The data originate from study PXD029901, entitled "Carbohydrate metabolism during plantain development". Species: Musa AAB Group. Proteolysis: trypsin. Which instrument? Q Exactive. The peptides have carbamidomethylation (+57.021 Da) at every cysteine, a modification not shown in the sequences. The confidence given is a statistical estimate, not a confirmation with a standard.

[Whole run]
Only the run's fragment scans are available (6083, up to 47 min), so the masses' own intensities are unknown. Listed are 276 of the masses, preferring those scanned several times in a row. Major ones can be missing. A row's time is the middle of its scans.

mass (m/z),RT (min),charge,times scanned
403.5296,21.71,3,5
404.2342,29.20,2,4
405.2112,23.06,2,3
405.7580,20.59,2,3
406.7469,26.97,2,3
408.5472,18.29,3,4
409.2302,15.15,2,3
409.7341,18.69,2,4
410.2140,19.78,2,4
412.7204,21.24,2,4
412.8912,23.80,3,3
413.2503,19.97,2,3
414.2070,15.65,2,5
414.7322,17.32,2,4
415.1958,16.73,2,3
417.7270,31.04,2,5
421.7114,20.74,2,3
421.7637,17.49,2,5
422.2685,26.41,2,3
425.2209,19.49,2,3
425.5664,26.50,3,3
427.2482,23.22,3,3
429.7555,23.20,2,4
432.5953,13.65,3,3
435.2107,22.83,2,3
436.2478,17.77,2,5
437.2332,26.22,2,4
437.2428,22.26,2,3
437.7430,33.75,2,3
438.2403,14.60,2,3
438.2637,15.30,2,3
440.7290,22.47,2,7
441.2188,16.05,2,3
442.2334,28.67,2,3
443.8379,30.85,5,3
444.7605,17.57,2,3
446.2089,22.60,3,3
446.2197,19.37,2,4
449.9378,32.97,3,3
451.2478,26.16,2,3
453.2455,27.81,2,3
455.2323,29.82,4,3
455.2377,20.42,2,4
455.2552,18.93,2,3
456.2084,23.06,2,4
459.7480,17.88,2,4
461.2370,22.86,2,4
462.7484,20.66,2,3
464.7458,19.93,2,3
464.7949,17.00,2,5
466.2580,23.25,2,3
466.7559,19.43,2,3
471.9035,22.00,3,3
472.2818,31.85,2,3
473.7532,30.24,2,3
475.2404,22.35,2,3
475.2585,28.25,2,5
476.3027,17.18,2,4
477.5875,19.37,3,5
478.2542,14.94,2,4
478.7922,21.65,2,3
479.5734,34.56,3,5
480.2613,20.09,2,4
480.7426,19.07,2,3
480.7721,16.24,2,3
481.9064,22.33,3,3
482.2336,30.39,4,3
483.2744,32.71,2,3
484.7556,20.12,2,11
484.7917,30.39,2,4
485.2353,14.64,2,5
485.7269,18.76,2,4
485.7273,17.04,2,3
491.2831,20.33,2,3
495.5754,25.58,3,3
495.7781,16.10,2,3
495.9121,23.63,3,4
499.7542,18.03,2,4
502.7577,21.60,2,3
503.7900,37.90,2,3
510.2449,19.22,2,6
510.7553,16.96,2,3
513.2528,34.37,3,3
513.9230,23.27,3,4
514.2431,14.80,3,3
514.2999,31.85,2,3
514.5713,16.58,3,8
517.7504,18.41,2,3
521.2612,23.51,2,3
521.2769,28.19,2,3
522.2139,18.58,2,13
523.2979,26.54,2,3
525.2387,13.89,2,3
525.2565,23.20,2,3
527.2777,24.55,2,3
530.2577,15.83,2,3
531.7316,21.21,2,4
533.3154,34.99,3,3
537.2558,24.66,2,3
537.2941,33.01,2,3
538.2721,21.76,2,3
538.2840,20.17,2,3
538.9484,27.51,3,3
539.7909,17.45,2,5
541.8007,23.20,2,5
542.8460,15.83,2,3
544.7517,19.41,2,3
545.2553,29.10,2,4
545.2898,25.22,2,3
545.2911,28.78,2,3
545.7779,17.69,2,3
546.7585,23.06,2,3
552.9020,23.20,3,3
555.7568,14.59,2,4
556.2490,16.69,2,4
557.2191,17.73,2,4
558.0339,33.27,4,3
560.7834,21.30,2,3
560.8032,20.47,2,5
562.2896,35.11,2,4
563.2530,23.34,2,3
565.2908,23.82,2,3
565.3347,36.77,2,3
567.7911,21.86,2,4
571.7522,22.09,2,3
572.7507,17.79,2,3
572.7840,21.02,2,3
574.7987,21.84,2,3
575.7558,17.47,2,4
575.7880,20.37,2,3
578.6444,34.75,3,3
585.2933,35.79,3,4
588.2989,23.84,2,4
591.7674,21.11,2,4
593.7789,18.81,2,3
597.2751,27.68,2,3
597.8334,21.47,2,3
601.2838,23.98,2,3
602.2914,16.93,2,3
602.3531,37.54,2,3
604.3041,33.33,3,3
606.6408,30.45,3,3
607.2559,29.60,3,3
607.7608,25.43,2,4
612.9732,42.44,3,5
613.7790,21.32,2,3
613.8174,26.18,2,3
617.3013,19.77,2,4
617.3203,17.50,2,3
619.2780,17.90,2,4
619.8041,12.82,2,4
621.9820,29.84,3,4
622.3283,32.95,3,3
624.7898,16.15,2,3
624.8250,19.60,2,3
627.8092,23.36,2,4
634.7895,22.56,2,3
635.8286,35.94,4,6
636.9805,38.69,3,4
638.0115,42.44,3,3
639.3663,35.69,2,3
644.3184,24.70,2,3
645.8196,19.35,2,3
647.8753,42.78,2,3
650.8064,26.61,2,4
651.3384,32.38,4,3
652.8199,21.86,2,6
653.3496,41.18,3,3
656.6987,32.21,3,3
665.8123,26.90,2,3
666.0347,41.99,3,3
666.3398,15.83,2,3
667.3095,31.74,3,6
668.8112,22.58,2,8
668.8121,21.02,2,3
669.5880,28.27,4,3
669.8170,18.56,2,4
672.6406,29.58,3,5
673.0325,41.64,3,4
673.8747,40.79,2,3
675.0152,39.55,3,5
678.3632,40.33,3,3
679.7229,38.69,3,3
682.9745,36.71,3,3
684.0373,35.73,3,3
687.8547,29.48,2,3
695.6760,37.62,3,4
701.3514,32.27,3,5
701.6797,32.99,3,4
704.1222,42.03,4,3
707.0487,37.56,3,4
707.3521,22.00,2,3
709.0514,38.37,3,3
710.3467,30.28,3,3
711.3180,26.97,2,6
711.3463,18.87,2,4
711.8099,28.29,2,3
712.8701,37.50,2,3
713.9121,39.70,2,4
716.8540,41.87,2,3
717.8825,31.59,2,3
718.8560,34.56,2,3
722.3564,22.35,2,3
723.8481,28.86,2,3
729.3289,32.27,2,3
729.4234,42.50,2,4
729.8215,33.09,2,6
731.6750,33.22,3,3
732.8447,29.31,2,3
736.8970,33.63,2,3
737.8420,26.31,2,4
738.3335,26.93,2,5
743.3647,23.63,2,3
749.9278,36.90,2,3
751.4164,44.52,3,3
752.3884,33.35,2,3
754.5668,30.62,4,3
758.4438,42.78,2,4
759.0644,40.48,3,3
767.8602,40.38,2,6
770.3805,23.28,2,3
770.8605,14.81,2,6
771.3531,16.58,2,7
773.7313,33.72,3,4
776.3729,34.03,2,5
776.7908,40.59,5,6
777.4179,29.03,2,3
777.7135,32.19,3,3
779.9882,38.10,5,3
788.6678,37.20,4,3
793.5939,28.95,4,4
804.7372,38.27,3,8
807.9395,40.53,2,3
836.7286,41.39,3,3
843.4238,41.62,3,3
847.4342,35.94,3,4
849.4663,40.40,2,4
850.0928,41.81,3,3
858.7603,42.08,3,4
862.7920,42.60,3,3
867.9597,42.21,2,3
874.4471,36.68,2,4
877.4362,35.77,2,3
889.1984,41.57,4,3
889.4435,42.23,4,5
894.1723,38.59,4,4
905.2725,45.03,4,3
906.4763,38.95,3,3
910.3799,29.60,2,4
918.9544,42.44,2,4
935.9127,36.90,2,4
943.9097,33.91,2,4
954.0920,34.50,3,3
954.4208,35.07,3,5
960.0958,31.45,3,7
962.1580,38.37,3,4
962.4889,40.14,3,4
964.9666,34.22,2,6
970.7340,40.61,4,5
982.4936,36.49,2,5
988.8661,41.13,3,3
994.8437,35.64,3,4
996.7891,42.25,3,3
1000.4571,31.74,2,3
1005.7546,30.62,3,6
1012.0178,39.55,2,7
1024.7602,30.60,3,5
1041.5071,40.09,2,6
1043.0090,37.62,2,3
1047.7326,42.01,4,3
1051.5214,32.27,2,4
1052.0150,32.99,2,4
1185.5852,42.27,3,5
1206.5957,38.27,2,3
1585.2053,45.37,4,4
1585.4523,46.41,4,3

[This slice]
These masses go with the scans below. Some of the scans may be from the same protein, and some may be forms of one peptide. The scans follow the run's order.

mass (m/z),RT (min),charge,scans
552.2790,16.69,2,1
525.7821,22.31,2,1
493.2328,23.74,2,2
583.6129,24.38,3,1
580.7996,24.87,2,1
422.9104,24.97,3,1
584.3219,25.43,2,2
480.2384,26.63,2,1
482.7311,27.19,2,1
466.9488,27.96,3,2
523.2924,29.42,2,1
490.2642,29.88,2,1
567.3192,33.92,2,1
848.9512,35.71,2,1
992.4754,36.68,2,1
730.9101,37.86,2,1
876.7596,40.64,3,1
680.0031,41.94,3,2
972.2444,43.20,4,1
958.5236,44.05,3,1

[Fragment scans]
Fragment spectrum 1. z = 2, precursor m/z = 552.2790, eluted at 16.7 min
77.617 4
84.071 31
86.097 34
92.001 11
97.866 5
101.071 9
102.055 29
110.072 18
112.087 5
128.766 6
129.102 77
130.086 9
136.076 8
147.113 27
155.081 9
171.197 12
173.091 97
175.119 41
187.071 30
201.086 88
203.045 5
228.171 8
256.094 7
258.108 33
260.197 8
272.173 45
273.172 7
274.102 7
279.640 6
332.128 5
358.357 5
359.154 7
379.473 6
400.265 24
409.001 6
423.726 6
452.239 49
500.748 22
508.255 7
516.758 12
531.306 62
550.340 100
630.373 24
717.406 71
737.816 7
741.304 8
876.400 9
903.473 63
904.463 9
Interpreted peaks: imm(E) at 102.06, imm(R-NH3) at 112.09, a2 at 173.09, y1 at 175.12, EG internal at 187.07, b2 at 201.09, GES-H2O internal at 256.09, b3 at 258.11, y2 at 272.17, GES internal at 274.10, y3 at 400.27, y7^2+ at 423.73, y8^2+ at 452.24, y9^2+ at 516.76, y4 at 531.31, y5 at 630.37, y6 at 717.41, y8 at 903.47
Rank 1: AEGESVMKPR
Match probability: 99%
Alternatives: nothing close
From: Malic enzyme (GSMUA_169910.1, A0A804JJ83, Musa acuminata)

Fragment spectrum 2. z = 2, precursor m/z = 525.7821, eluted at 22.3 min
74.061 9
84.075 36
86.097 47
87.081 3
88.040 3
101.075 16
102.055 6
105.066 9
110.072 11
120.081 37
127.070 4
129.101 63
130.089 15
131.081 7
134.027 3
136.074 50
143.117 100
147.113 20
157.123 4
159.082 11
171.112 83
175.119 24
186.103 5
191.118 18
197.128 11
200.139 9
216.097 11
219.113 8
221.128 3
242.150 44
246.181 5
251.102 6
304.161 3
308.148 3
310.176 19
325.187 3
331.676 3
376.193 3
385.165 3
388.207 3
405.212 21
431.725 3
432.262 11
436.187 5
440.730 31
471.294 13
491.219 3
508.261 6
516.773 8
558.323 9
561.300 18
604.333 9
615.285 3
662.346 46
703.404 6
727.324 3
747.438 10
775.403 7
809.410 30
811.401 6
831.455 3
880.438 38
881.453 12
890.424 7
Interpreted peaks: imm(T) at 74.06, imm(L/I) at 86.10, imm(E) at 102.06, imm(F) at 120.08, a2 at 143.12, b2 at 171.11, y1 at 175.12, AF-CO internal at 191.12, AF internal at 219.11, b3 at 242.15, y2 at 304.16, y5^2+ at 331.68, y6^2+ at 405.21, y7-H2O^2+ at 431.73, y7^2+ at 440.73, p-H2O^2+ at 516.77, y4 at 561.30, y5 at 662.35, y6 at 809.41
Rank 1: GLAFTEKER
Match probability: 99%
Alternatives: nothing close
From: Malic enzyme (GSMUA_169910.1, A0A804JJ83, Musa acuminata)

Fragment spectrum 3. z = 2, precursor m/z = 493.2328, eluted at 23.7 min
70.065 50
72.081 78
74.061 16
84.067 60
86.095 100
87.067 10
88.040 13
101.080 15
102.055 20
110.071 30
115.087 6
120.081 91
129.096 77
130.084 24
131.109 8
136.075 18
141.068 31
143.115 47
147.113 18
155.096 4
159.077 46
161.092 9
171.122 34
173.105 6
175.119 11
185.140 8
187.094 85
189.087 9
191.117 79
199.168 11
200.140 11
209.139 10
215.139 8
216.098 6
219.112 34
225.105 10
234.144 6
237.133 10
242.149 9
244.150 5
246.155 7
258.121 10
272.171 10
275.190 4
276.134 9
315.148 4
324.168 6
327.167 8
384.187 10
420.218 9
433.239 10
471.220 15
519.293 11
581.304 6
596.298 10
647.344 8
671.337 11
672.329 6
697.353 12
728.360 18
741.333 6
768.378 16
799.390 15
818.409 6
Interpreted peaks: none made
Rank 1: unidentified

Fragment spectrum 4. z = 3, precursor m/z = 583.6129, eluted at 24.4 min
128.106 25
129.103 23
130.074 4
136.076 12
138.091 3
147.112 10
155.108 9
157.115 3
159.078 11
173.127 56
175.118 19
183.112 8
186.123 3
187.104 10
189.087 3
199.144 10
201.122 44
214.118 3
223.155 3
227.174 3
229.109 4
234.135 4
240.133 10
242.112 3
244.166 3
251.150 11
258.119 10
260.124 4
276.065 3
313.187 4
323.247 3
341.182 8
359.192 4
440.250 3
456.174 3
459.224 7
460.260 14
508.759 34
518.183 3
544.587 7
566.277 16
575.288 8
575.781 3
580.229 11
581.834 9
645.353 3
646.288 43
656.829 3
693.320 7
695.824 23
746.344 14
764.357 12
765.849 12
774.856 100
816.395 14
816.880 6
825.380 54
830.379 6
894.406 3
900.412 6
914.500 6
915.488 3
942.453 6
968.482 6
Interpreted peaks: a2 at 173.13, y1 at 175.12, b2-H2O at 183.11, b2 at 201.12, b3-H2O at 240.13, TGT-H2O internal at 242.11, TGT internal at 260.12, CD internal at 276.07, b4-H2O at 341.18, b4 at 359.19, b5-H2O at 440.25, y8^2+ at 459.22, y3 at 460.26, y9^2+ at 508.76, y10^2+ at 566.28, y4 at 575.29, y11^2+ at 646.29, y12^2+ at 695.82, y13^2+ at 746.34, y14-H2O^2+ at 765.85, y14^2+ at 774.86, y15^2+ at 825.38, y8-NH3 at 900.41
Rank 1: VTGTVCDVSSPADRER
Match probability: 99%
Alternatives: nothing close
From: Tropinone reductase (A0A804KT30, Musa acuminata)

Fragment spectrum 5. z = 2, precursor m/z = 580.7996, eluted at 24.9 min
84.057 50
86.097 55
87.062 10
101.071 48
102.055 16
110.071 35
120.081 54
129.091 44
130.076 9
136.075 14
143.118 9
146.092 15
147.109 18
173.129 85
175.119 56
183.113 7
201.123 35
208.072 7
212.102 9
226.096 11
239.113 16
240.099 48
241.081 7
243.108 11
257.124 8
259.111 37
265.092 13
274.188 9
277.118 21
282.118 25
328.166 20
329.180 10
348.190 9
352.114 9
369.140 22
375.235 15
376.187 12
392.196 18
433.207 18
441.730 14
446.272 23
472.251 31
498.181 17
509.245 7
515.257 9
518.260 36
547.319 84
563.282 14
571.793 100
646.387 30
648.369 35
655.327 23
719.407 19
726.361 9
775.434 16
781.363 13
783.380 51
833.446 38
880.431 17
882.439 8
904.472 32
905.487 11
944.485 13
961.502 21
Interpreted peaks: imm(L/I) at 86.10, a1 at 101.07, imm(E) at 102.06, y1 at 175.12, b2-H2O at 239.11, b2-NH3 at 240.10, b2 at 257.12, b3-NH3 at 369.14, y3 at 375.24, y4 at 446.27, b4-NH3 at 498.18, y5 at 547.32, p-H2O^2+ at 571.79, y6 at 646.39, y7 at 775.43, y8 at 904.47
Rank 1: QQEEVTASLR
Match probability: 99%
Alternatives: nothing close
From: (wild Malaysian banana) hypothetical protein (GSMUA_51010.1, A0A804JRU9, Musa acuminata)

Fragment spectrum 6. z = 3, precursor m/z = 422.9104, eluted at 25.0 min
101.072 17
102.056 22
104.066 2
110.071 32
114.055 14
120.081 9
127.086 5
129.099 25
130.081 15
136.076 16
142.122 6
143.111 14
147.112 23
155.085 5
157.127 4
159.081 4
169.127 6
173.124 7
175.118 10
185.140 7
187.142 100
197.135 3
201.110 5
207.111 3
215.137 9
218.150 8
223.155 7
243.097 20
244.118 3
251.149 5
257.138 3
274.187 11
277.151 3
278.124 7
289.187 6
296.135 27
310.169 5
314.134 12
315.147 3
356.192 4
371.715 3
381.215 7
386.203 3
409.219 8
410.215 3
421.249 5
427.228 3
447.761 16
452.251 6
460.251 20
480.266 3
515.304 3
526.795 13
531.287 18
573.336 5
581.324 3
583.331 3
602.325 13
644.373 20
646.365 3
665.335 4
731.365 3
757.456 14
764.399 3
Interpreted peaks: imm(H) at 110.07, y1 at 147.11, a2 at 187.14, b2 at 215.14, y2 at 218.15, SAH-H2O internal at 278.12, y3 at 289.19, SAH internal at 296.14, AANV internal at 356.19, ISAH internal at 409.22, y9^2+ at 447.76, y11^2+ at 526.80, y6 at 573.34, y7 at 644.37, y8 at 757.46
Rank 1: TISAHIAANVAAK
Match probability: 99%
Alternatives: nothing close
From: Malic enzyme (GSMUA_169910.1, A0A804JJ83, Musa acuminata)

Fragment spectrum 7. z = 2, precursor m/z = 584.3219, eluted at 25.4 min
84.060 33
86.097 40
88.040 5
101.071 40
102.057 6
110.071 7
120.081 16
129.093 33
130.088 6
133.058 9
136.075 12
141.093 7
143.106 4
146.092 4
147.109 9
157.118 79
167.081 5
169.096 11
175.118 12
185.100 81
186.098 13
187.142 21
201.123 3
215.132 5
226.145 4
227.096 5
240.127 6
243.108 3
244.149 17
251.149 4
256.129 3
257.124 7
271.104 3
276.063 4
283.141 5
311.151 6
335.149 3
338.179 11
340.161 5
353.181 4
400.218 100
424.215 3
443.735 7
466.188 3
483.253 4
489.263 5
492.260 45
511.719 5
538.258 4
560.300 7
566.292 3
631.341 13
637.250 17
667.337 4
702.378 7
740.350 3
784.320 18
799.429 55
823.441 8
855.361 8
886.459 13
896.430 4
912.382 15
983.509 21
Interpreted peaks: imm(L/I) at 86.10, y1-NH3 at 130.09, SPA internal at 256.13, PSPA internal at 353.18, y9^2+ at 400.22, PSPAA internal at 424.22, y10^2+ at 443.74, y11-H2O^2+ at 483.25, y5 at 489.26, y11^2+ at 492.26, y6 at 560.30, y7 at 631.34, y8 at 702.38, y9 at 799.43, y10 at 886.46, y11 at 983.51
Rank 1: ALPSPAAASSAPK
Match probability: 99%
Alternatives: nothing close
From: Biotin carboxyl carrier protein of acetyl-CoA carboxylase (GSMUA_334880.1, A0A8D6ZJ22, Musa acuminata)
Probably co-isolated: AGQGAFGNMCR (2+), giving y1 at 175.12, b3 at 257.12, y2 at 335.15, y3 at 466.19, y5 at 637.25, y6 at 784.32, y7 at 855.36, y8 at 912.38

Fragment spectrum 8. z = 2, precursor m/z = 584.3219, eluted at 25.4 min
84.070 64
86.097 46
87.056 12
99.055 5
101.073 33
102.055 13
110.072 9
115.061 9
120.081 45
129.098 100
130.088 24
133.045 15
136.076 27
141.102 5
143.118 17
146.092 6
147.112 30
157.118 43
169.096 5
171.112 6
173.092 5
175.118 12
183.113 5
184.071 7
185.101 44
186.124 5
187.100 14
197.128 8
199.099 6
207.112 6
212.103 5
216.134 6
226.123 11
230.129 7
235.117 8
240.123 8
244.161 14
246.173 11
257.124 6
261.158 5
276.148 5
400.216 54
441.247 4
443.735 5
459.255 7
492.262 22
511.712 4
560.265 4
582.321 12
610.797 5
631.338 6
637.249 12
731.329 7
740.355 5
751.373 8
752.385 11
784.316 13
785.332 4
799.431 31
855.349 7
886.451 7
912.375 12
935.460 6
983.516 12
Same precursor as scan 7 and at about the same time. The peaks in common include that scan's y7, y9, y9^2+, y10, y10^2+, y11 and y11^2+.
Interpreted peaks: imm(L/I) at 86.10, y1-NH3 at 130.09, y1 at 147.11, y9^2+ at 400.22, y10^2+ at 443.74, y11^2+ at 492.26, y7 at 631.34, y9 at 799.43, y10 at 886.45, y11 at 983.52
Rank 1: ALPSPAAASSAPK
Match probability: 90%
Alternatives: nothing close
From: Biotin carboxyl carrier protein of acetyl-CoA carboxylase (GSMUA_334880.1, A0A8D6ZJ22, Musa acuminata)

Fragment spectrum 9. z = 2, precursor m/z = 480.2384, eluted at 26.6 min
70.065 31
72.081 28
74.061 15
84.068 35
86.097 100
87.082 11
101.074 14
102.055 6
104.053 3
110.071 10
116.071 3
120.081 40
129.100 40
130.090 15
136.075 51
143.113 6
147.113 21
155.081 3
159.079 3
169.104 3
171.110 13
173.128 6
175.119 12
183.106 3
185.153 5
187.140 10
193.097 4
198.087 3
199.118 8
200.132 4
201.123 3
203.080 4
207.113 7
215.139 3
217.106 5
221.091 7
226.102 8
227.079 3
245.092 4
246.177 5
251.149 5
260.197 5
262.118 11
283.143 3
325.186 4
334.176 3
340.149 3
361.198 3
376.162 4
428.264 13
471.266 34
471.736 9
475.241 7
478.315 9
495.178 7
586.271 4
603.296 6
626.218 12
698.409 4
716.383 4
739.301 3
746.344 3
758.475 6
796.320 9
Interpreted peaks: imm(L/I) at 86.10, y1 at 175.12, b3-NH3 at 340.15, y2 at 361.20, y3 at 475.24, y4-NH3 at 586.27, y4 at 603.30, y5 at 716.38
Rank 1: QDLQNWR
Match probability: 99%
Alternatives: nothing close
From: (wild Malaysian banana) hypothetical protein (GSMUA_51010.1, A0A804JRU9, Musa acuminata)

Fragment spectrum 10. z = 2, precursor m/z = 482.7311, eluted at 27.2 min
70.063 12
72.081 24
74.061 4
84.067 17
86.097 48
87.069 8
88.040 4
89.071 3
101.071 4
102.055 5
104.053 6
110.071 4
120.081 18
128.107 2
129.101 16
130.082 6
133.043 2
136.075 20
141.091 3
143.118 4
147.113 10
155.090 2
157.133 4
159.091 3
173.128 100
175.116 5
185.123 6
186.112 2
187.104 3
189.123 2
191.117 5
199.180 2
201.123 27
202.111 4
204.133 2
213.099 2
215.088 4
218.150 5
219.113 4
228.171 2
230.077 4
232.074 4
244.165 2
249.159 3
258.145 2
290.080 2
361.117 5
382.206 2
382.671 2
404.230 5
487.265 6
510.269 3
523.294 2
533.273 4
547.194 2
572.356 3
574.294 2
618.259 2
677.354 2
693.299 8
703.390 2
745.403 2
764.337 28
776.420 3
Interpreted peaks: imm(L/I) at 86.10, imm(E) at 102.06, y1-H2O at 129.10, imm(C(cam)) at 133.04, y1 at 147.11, imm(W) at 159.09, a2 at 173.13, b2 at 201.12, y2 at 218.15, AC internal at 232.07, a3 at 244.17, CE internal at 290.08, ACE internal at 361.12, y6^2+ at 382.67, y3 at 404.23, y4 at 533.27, ACEW internal at 547.19, y5 at 693.30, y6 at 764.34
Rank 1: SLACEWAK
Match probability: 99%
Alternatives: nothing close
From: Tropinone reductase (A0A804KT30, Musa acuminata)

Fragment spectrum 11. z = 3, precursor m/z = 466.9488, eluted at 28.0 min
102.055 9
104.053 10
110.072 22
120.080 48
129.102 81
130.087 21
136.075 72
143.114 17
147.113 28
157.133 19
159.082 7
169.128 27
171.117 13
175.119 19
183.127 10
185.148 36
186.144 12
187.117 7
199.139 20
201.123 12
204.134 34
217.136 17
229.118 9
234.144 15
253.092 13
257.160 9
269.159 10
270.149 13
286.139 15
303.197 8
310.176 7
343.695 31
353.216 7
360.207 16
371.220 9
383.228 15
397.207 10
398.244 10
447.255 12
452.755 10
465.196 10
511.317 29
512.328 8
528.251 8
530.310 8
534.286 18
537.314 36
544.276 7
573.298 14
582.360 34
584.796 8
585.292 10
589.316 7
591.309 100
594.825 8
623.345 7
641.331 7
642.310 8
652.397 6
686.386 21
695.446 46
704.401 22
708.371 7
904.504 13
Interpreted peaks: y1-H2O at 129.10, y1-NH3 at 130.09, y1 at 147.11, a2 at 157.13, y2 at 204.13, y8-H2O^2+ at 343.70, PTAL internal at 383.23, y5 at 447.26, b5 at 511.32, y6 at 534.29, y7-H2O at 573.30, b6 at 582.36, y7 at 591.31, y8-H2O at 686.39, b7 at 695.45
Rank 1: AIKPTALIGSSGVGK
Match probability: 99%
Alternatives: nothing close
From: Malic enzyme (GSMUA_169910.1, A0A804JJ83, Musa acuminata)

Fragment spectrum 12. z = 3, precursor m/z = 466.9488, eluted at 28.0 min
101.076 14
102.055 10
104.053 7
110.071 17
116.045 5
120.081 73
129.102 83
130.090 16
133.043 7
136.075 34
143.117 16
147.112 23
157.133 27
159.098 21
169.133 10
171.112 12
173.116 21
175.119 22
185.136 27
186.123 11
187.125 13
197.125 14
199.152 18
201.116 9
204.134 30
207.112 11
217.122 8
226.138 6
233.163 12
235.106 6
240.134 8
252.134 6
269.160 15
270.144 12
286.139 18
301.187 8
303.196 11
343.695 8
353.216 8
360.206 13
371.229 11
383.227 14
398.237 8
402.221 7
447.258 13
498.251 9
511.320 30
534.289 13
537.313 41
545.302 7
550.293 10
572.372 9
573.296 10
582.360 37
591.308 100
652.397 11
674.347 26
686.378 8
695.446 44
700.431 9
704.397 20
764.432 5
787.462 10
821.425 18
Same precursor as scan 11 and at about the same time. Recurring here: that scan's b5, b6, b7, y1, y2, y5, y6 and y7.
Interpreted peaks: y1-H2O at 129.10, y1 at 147.11, a2 at 157.13, y2-H2O at 186.12, b4-NH3^2+ at 197.13, y2 at 204.13, PTA-H2O internal at 252.13, PTA internal at 270.14, y8-H2O^2+ at 343.70, LIGS internal at 371.23, PTAL internal at 383.23, KPTA internal at 398.24, y5 at 447.26, b5 at 511.32, y6 at 534.29, y7-H2O at 573.30, b6 at 582.36, y7 at 591.31, y8-H2O at 686.38, b7 at 695.45, y8 at 704.40
Rank 1: AIKPTALIGSSGVGK
Match probability: 99%
Alternatives: nothing close
From: Malic enzyme (GSMUA_169910.1, A0A804JJ83, Musa acuminata)

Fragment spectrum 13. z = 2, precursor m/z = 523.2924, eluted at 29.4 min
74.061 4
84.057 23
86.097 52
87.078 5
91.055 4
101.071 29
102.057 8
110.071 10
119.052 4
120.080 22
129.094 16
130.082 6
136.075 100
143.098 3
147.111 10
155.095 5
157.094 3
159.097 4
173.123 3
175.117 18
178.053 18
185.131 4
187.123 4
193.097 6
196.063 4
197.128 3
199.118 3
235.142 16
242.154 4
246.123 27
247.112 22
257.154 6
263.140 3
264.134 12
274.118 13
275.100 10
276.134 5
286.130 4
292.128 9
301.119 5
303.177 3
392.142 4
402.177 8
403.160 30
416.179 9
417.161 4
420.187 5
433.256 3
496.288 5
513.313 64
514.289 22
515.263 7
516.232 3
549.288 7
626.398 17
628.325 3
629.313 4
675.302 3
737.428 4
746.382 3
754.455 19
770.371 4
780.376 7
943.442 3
Interpreted peaks: imm(L/I) at 86.10, a1 at 101.07, imm(Y) at 136.08, y1 at 175.12, a2 at 264.13, b2-H2O at 274.12, b2-NH3 at 275.10, b2 at 292.13, y2 at 303.18, b3-H2O at 402.18, b3-NH3 at 403.16, b3 at 420.19, y4-NH3 at 496.29, y4 at 513.31, p-H2O^2+ at 514.29, b4-H2O at 515.26, y5 at 626.40, y6-NH3 at 737.43, y6 at 754.46
Rank 1: QYQLPLQR
Match probability: 99%
Alternatives: nothing close
From: Malic enzyme (GSMUA_169910.1, A0A804JJ83, Musa acuminata)

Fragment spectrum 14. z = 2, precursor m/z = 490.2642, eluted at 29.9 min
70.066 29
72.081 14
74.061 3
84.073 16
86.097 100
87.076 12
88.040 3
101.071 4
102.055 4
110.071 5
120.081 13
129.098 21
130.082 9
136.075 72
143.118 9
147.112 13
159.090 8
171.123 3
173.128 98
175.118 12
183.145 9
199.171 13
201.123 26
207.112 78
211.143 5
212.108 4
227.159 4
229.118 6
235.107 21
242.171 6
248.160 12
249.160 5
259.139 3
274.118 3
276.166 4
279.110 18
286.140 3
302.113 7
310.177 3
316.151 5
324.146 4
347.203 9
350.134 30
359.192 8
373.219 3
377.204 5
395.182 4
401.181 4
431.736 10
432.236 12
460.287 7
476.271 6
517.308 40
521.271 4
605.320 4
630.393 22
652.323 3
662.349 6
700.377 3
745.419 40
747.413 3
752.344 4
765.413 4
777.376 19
Interpreted peaks: imm(T) at 74.06, imm(L/I) at 86.10, imm(D) at 88.04, imm(Y) at 136.08, y1 at 175.12, DL-CO internal at 201.12, a2 at 207.11, DL internal at 229.12, b2 at 235.11, y2-NH3 at 259.14, y2 at 276.17, DLG internal at 286.14, y3 at 347.20, b3 at 350.13, y4 at 460.29, y5 at 517.31, y6 at 630.39, y7 at 745.42
Rank 1: AYDLGLATR
Match probability: 99%
Alternatives: nothing close
From: Malic enzyme (GSMUA_169910.1, A0A804JJ83, Musa acuminata)

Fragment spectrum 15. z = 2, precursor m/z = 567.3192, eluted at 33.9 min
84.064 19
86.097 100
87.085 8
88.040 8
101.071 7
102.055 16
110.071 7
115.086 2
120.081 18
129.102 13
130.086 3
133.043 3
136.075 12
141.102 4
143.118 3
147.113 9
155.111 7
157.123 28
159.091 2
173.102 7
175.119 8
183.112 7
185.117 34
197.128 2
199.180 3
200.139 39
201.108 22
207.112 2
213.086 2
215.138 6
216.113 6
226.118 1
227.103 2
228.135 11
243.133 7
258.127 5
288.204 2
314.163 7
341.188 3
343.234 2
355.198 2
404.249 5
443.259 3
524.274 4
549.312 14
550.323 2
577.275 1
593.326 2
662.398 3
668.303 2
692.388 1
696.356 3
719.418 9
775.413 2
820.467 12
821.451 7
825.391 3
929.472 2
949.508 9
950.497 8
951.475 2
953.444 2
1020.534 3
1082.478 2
Interpreted peaks: imm(L/I) at 86.10, imm(E) at 102.06, imm(F) at 120.08, y1 at 175.12, y2 at 288.20, y4 at 549.31, y5 at 662.40, y6 at 719.42, y7 at 820.47, y8 at 949.51, y9 at 1020.53
Rank 1: LAETGIFNLR
Match probability: 99%
Alternatives: nothing close
From: (wild Malaysian banana) hypothetical protein (GSMUA_280130.1, A0A8D7A2I6, Musa acuminata)

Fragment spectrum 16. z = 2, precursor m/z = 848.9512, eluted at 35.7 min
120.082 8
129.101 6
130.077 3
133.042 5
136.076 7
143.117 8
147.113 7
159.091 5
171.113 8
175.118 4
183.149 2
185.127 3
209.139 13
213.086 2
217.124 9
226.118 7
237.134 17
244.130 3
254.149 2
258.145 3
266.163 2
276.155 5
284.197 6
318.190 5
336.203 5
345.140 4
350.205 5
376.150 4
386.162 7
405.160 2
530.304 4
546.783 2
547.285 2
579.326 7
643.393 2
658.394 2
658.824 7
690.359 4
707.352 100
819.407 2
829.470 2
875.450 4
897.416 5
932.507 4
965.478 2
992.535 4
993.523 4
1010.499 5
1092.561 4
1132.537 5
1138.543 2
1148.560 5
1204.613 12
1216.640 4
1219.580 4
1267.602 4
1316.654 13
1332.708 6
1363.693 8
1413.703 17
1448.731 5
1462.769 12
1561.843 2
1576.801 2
Interpreted peaks: y1-H2O at 129.10, imm(C(cam)) at 133.04, a2 at 143.12, y1 at 147.11, b2 at 171.11, y2-H2O at 258.15, y2 at 276.16, b3 at 284.20, y11^2+ at 658.82, y12^2+ at 707.35, y7 at 875.45, y9 at 1148.56, y10 at 1219.58, y11 at 1316.65, y12 at 1413.70
Rank 1: GLLPPACITQELQEK
Match probability: 99%
Alternatives: nothing close
From: Malic enzyme (GSMUA_169910.1, A0A804JJ83, Musa acuminata)
Probably co-isolated: KVHLSAAPQCPFPDYWLGNALR (3+), giving y1 at 175.12, y5 at 530.30, y6 at 643.39, y7 at 829.47, y8 at 992.54, b10 at 1092.56, y10 at 1204.61, y12 at 1448.73

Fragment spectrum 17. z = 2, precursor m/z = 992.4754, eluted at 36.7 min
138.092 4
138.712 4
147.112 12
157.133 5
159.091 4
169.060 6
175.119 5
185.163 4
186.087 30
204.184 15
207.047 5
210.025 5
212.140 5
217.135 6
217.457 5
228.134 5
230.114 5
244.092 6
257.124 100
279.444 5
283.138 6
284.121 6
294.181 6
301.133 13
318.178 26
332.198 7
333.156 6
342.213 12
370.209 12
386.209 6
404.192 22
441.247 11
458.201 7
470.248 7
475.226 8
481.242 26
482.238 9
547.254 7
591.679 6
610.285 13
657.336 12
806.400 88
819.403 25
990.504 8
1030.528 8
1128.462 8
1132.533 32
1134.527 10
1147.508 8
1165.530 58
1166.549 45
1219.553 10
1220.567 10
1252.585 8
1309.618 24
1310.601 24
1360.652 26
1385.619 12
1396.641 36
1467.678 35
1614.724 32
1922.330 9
Interpreted peaks: y1 at 147.11, b2-NH3 at 169.06, b2 at 186.09, b3 at 257.12, y3 at 318.18, AIF internal at 332.20, a4 at 342.21, b4 at 370.21, y4 at 481.24, y5 at 610.29, b7-H2O at 657.34, y7 at 806.40, b9 at 819.40, y11 at 1252.59, y12 at 1309.62, y13 at 1396.64, y14 at 1467.68, y15 at 1614.72
Rank 1: GQAIFASGSPFDPVEYNGK
Match probability: 99%
Alternatives: nothing close
From: Malic enzyme (GSMUA_169910.1, A0A804JJ83, Musa acuminata)

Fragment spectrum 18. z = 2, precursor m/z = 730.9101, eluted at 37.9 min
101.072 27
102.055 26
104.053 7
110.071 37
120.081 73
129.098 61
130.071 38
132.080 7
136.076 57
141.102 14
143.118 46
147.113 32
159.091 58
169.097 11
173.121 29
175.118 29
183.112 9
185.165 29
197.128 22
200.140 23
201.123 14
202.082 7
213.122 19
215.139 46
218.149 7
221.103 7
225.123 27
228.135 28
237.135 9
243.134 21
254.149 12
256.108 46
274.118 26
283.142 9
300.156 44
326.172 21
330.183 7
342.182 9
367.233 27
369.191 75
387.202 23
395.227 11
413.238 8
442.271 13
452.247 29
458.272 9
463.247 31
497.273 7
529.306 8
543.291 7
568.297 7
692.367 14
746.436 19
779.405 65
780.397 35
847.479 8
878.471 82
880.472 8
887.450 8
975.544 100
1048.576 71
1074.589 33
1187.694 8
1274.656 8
Interpreted peaks: y1 at 147.11, imm(W) at 159.09, VGA internal at 228.14, b2-H2O at 256.11, b2 at 274.12, b3-H2O at 369.19, b3 at 387.20, y5 at 463.25, b5 at 543.29, y8 at 746.44, y9 at 847.48, y11 at 975.54, y13 at 1187.69
Rank 1: WSLVGATALVTGGTK
Match probability: 99%
Alternatives: nothing close
From: Tropinone reductase (A0A804KT30, Musa acuminata)

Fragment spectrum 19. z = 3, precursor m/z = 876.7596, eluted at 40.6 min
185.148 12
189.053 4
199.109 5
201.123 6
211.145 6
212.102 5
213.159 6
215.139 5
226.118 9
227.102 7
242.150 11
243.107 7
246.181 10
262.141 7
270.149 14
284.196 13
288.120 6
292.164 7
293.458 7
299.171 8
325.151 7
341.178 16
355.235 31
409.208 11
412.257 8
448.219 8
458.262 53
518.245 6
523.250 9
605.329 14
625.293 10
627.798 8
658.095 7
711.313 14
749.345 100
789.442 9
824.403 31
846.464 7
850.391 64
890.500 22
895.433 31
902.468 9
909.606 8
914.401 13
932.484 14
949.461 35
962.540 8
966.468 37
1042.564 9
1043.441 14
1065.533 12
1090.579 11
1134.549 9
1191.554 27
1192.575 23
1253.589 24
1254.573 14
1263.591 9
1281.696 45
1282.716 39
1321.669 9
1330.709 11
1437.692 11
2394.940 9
Interpreted peaks: TP internal at 199.11, VT internal at 201.12, PE internal at 227.10, NQ internal at 243.11, y2 at 262.14, ASE internal at 288.12, LAN internal at 299.17, y3 at 409.21, b8^2+ at 448.22, b10-H2O^2+ at 518.25, y4 at 523.25, b6 at 711.31, y6 at 749.35, b7 at 824.40, y7 at 850.39, b8 at 895.43, y8 at 949.46, b9 at 966.47, y10 at 1191.55, b12 at 1253.59, b14 at 1437.69
Rank 1: VHDDMLLAASEALANQVTPENFDK
Match probability: 99%
Alternatives: nothing close
From: Malic enzyme (GSMUA_169910.1, A0A804JJ83, Musa acuminata)

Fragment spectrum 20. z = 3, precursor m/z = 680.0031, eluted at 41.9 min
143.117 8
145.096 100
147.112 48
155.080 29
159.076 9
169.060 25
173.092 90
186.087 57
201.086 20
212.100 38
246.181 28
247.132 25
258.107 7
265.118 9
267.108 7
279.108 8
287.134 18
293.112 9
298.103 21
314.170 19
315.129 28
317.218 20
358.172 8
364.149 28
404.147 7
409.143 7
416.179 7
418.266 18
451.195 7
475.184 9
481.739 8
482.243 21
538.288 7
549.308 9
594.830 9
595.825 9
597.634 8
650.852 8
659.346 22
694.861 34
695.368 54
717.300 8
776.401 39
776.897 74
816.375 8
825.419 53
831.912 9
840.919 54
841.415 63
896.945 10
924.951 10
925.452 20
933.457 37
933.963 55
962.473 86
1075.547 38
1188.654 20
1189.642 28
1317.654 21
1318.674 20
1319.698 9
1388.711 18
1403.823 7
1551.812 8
Interpreted peaks: a2 at 145.10, y1 at 147.11, b2-H2O at 155.08, TG internal at 159.08, b2 at 173.09, GQ internal at 186.09, AE internal at 201.09, b3-H2O at 212.10, y2 at 246.18, QE internal at 258.11, EY-CO internal at 265.12, HE internal at 267.11, TGQ internal at 287.13, EY internal at 293.11, AEL internal at 314.17, GQE internal at 315.13, y3 at 317.22, b4 at 358.17, EYA internal at 364.15, TGQE internal at 416.18, y4 at 418.27, y8^2+ at 481.74, y9^2+ at 538.29, y5 at 549.31, y10^2+ at 594.83, y11^2+ at 659.35, y12^2+ at 694.86, y12^2+ isotope at 695.37, y13^2+ at 776.40, y7 at 825.42, y14-H2O^2+ at 831.91, y14^2+ at 840.92, y14^2+ isotope at 841.42, y16-NH3^2+ at 924.95, y16-NH3^2+ isotope at 925.45, y16^2+ at 933.46, y16^2+ isotope at 933.96, y8 at 962.47, y9 at 1075.55, y10 at 1188.65, y12 at 1388.71, y13 at 1551.81
Rank 1: ATGQEYAELLHEFMTAVK
Match probability: 99%
Alternatives: nothing close
From: Malic enzyme (GSMUA_169910.1, A0A804JJ83, Musa acuminata)

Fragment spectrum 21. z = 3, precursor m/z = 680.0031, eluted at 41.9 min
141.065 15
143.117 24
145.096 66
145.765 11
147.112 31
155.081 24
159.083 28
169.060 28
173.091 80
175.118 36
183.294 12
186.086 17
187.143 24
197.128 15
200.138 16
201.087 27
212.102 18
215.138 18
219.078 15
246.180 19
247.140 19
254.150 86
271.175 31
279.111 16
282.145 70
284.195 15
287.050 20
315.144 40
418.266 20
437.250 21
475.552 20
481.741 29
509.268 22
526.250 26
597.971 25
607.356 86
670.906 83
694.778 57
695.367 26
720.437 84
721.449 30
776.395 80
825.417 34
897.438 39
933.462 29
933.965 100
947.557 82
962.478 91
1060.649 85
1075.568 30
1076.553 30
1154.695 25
Same precursor as scan 20 and at about the same time. Recurring here: scan 20's y2, y4, y7, y8, y8^2+, y9, y13^2+ and y16^2+.
Interpreted peaks: a2 at 145.10, y1 at 147.11, b2-H2O at 155.08, b2 at 173.09, b3-H2O at 212.10, y2 at 246.18, y4 at 418.27, y8^2+ at 481.74, y13^2+ at 776.40, y7 at 825.42, y16^2+ at 933.46, y8 at 962.48, y9 at 1075.57
Rank 1: ATGQEYAELLHEFMTAVK
Match probability: 90%
Alternatives: nothing close
From: Malic enzyme (GSMUA_169910.1, A0A804JJ83, Musa acuminata)

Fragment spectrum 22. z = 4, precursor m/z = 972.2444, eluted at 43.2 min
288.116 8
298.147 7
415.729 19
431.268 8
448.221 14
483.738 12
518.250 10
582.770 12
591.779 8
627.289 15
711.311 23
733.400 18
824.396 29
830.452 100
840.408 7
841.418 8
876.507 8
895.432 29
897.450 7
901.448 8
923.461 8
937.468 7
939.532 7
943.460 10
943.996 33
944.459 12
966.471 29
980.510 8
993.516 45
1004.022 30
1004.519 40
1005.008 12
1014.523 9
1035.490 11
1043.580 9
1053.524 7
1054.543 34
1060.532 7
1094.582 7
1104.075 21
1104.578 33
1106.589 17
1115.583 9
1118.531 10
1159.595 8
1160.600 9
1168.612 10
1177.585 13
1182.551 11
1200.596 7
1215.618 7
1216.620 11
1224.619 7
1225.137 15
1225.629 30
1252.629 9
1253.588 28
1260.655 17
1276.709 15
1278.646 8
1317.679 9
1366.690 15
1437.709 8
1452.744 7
Relative to scan 19, this peptide measures about 1257.69 Da heavier. Recurring here: that scan's b6, b7, b8, b8^2+, b9, b12 and b14.
Interpreted peaks: y7^2+ at 415.73, b8^2+ at 448.22, b9^2+ at 483.74, b10-H2O^2+ at 518.25, b11-H2O^2+ at 582.77, b11^2+ at 591.78, b12^2+ at 627.29, b6 at 711.31, y6 at 733.40, b7 at 824.40, y7 at 830.45, b16^2+ at 840.41, b8 at 895.43, b9 at 966.47, y8 at 993.52, y17^2+ at 1004.02, y17^2+ isotope at 1004.52, b10-H2O at 1035.49, y18^2+ at 1054.54, y19^2+ at 1104.08, y19^2+ isotope at 1104.58, y9 at 1106.59, y20-NH3^2+ at 1159.60, b11 at 1182.55, y21-NH3^2+ at 1216.62, y21^2+ at 1225.14, y21^2+ isotope at 1225.63, b12 at 1253.59, y22^2+ at 1260.66, y11 at 1276.71, b13 at 1366.69, b14 at 1437.71
Rank 1: VHDDMLLAASEALANQVTPENFDKGLIYPPFSNIR
Match probability: 99%
Alternatives: nothing close
From: Malic enzyme (GSMUA_169910.1, A0A804JJ83, Musa acuminata)

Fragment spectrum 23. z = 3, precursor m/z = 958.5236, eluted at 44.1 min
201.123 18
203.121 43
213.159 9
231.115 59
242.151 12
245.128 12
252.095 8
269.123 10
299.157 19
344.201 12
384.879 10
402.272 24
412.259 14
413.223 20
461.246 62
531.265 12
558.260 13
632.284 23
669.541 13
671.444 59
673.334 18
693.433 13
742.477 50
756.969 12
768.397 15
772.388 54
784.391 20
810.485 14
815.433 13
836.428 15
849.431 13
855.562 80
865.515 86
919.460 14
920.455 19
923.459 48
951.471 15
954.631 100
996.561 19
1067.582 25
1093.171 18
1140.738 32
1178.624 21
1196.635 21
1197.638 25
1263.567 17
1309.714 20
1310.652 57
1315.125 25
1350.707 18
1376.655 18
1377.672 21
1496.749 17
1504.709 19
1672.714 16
Interpreted peaks: LAG internal at 242.15, y4 at 402.27, b11^2+ at 632.28, y7 at 671.44, b6 at 673.33, y8 at 742.48, b7 at 772.39, y9 at 855.56, b8 at 919.46, b18-H2O^2+ at 951.47, y10 at 954.63, y12 at 1140.74, b11 at 1263.57, b12 at 1376.66, b13 at 1504.71
Rank 1: YGTTHLVFNDDIQGTASVVLAGLVAALK
Match probability: 90%
Alternatives: nothing close
From: Malic enzyme (GSMUA_169910.1, A0A804JJ83, Musa acuminata)
Probably co-isolated: VDVDELKPVAEDWAIEAMPTFIFLK (3+), giving y7 at 865.52, y8 at 996.56, y10 at 1196.64, y11 at 1309.71, b12 at 1310.65

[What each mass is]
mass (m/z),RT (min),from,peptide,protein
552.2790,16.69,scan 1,AEGESVMKPR,Malic enzyme (A0A804JJ83)
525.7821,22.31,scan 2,GLAFTEKER,Malic enzyme (A0A804JJ83)
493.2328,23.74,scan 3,not assigned,-
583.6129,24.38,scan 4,VTGTVCDVSSPADRER,Tropinone reductase (A0A804KT30)
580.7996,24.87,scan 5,QQEEVTASLR,(wild Malaysian banana) hypothetical protein (A0A804JRU9)
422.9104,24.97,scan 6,TISAHIAANVAAK,Malic enzyme (A0A804JJ83)
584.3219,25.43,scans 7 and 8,ALPSPAAASSAPK,Biotin carboxyl carrier protein of acetyl-CoA carboxylase (A0A8D6ZJ22)
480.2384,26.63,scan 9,QDLQNWR,(wild Malaysian banana) hypothetical protein (A0A804JRU9)
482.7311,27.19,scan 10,SLACEWAK,Tropinone reductase (A0A804KT30)
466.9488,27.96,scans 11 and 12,AIKPTALIGSSGVGK,Malic enzyme (A0A804JJ83)
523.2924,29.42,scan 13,QYQLPLQR,Malic enzyme (A0A804JJ83)
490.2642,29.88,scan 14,AYDLGLATR,Malic enzyme (A0A804JJ83)
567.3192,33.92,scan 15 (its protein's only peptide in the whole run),LAETGIFNLR,(wild Malaysian banana) hypothetical protein (A0A8D7A2I6) (rests on one peptide)
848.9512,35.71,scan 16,GLLPPACITQELQEK,Malic enzyme (A0A804JJ83)
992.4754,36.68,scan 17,GQAIFASGSPFDPVEYNGK,Malic enzyme (A0A804JJ83)
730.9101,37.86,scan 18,WSLVGATALVTGGTK,Tropinone reductase (A0A804KT30)
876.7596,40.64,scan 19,VHDDMLLAASEALANQVTPENFDK,Malic enzyme (A0A804JJ83)
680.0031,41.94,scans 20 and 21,ATGQEYAELLHEFMTAVK,Malic enzyme (A0A804JJ83)
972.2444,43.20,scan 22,VHDDMLLAASEALANQVTPENFDKGLIYPPFSNIR,Malic enzyme (A0A804JJ83)
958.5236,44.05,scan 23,YGTTHLVFNDDIQGTASVVLAGLVAALK,Malic enzyme (A0A804JJ83)

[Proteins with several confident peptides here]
- Scans 1, 2, 6, 11, 12, 13, 14, 16, 17, 19, 20, 21, 22 and 23: 12 peptides of Malic enzyme (GSMUA_169910.1, A0A804JJ83, Musa acuminata). These scans cover residues 10-19, 63-71, 78-92, 100-107, 252-269, 295-322, 408-422, 464-482 and 510-566 of its 590 residues.
- Scans 4, 10 and 18: 3 peptides of Tropinone reductase (A0A804KT30, Musa acuminata). These scans cover residues 16-30, 71-86 and 183-190 of its 268 residues.
- Scans 5 and 9: 2 peptides of (wild Malaysian banana) hypothetical protein (GSMUA_51010.1, A0A804JRU9, Musa acuminata). These scans cover residues 59-65 and 107-116 of its 169 residues.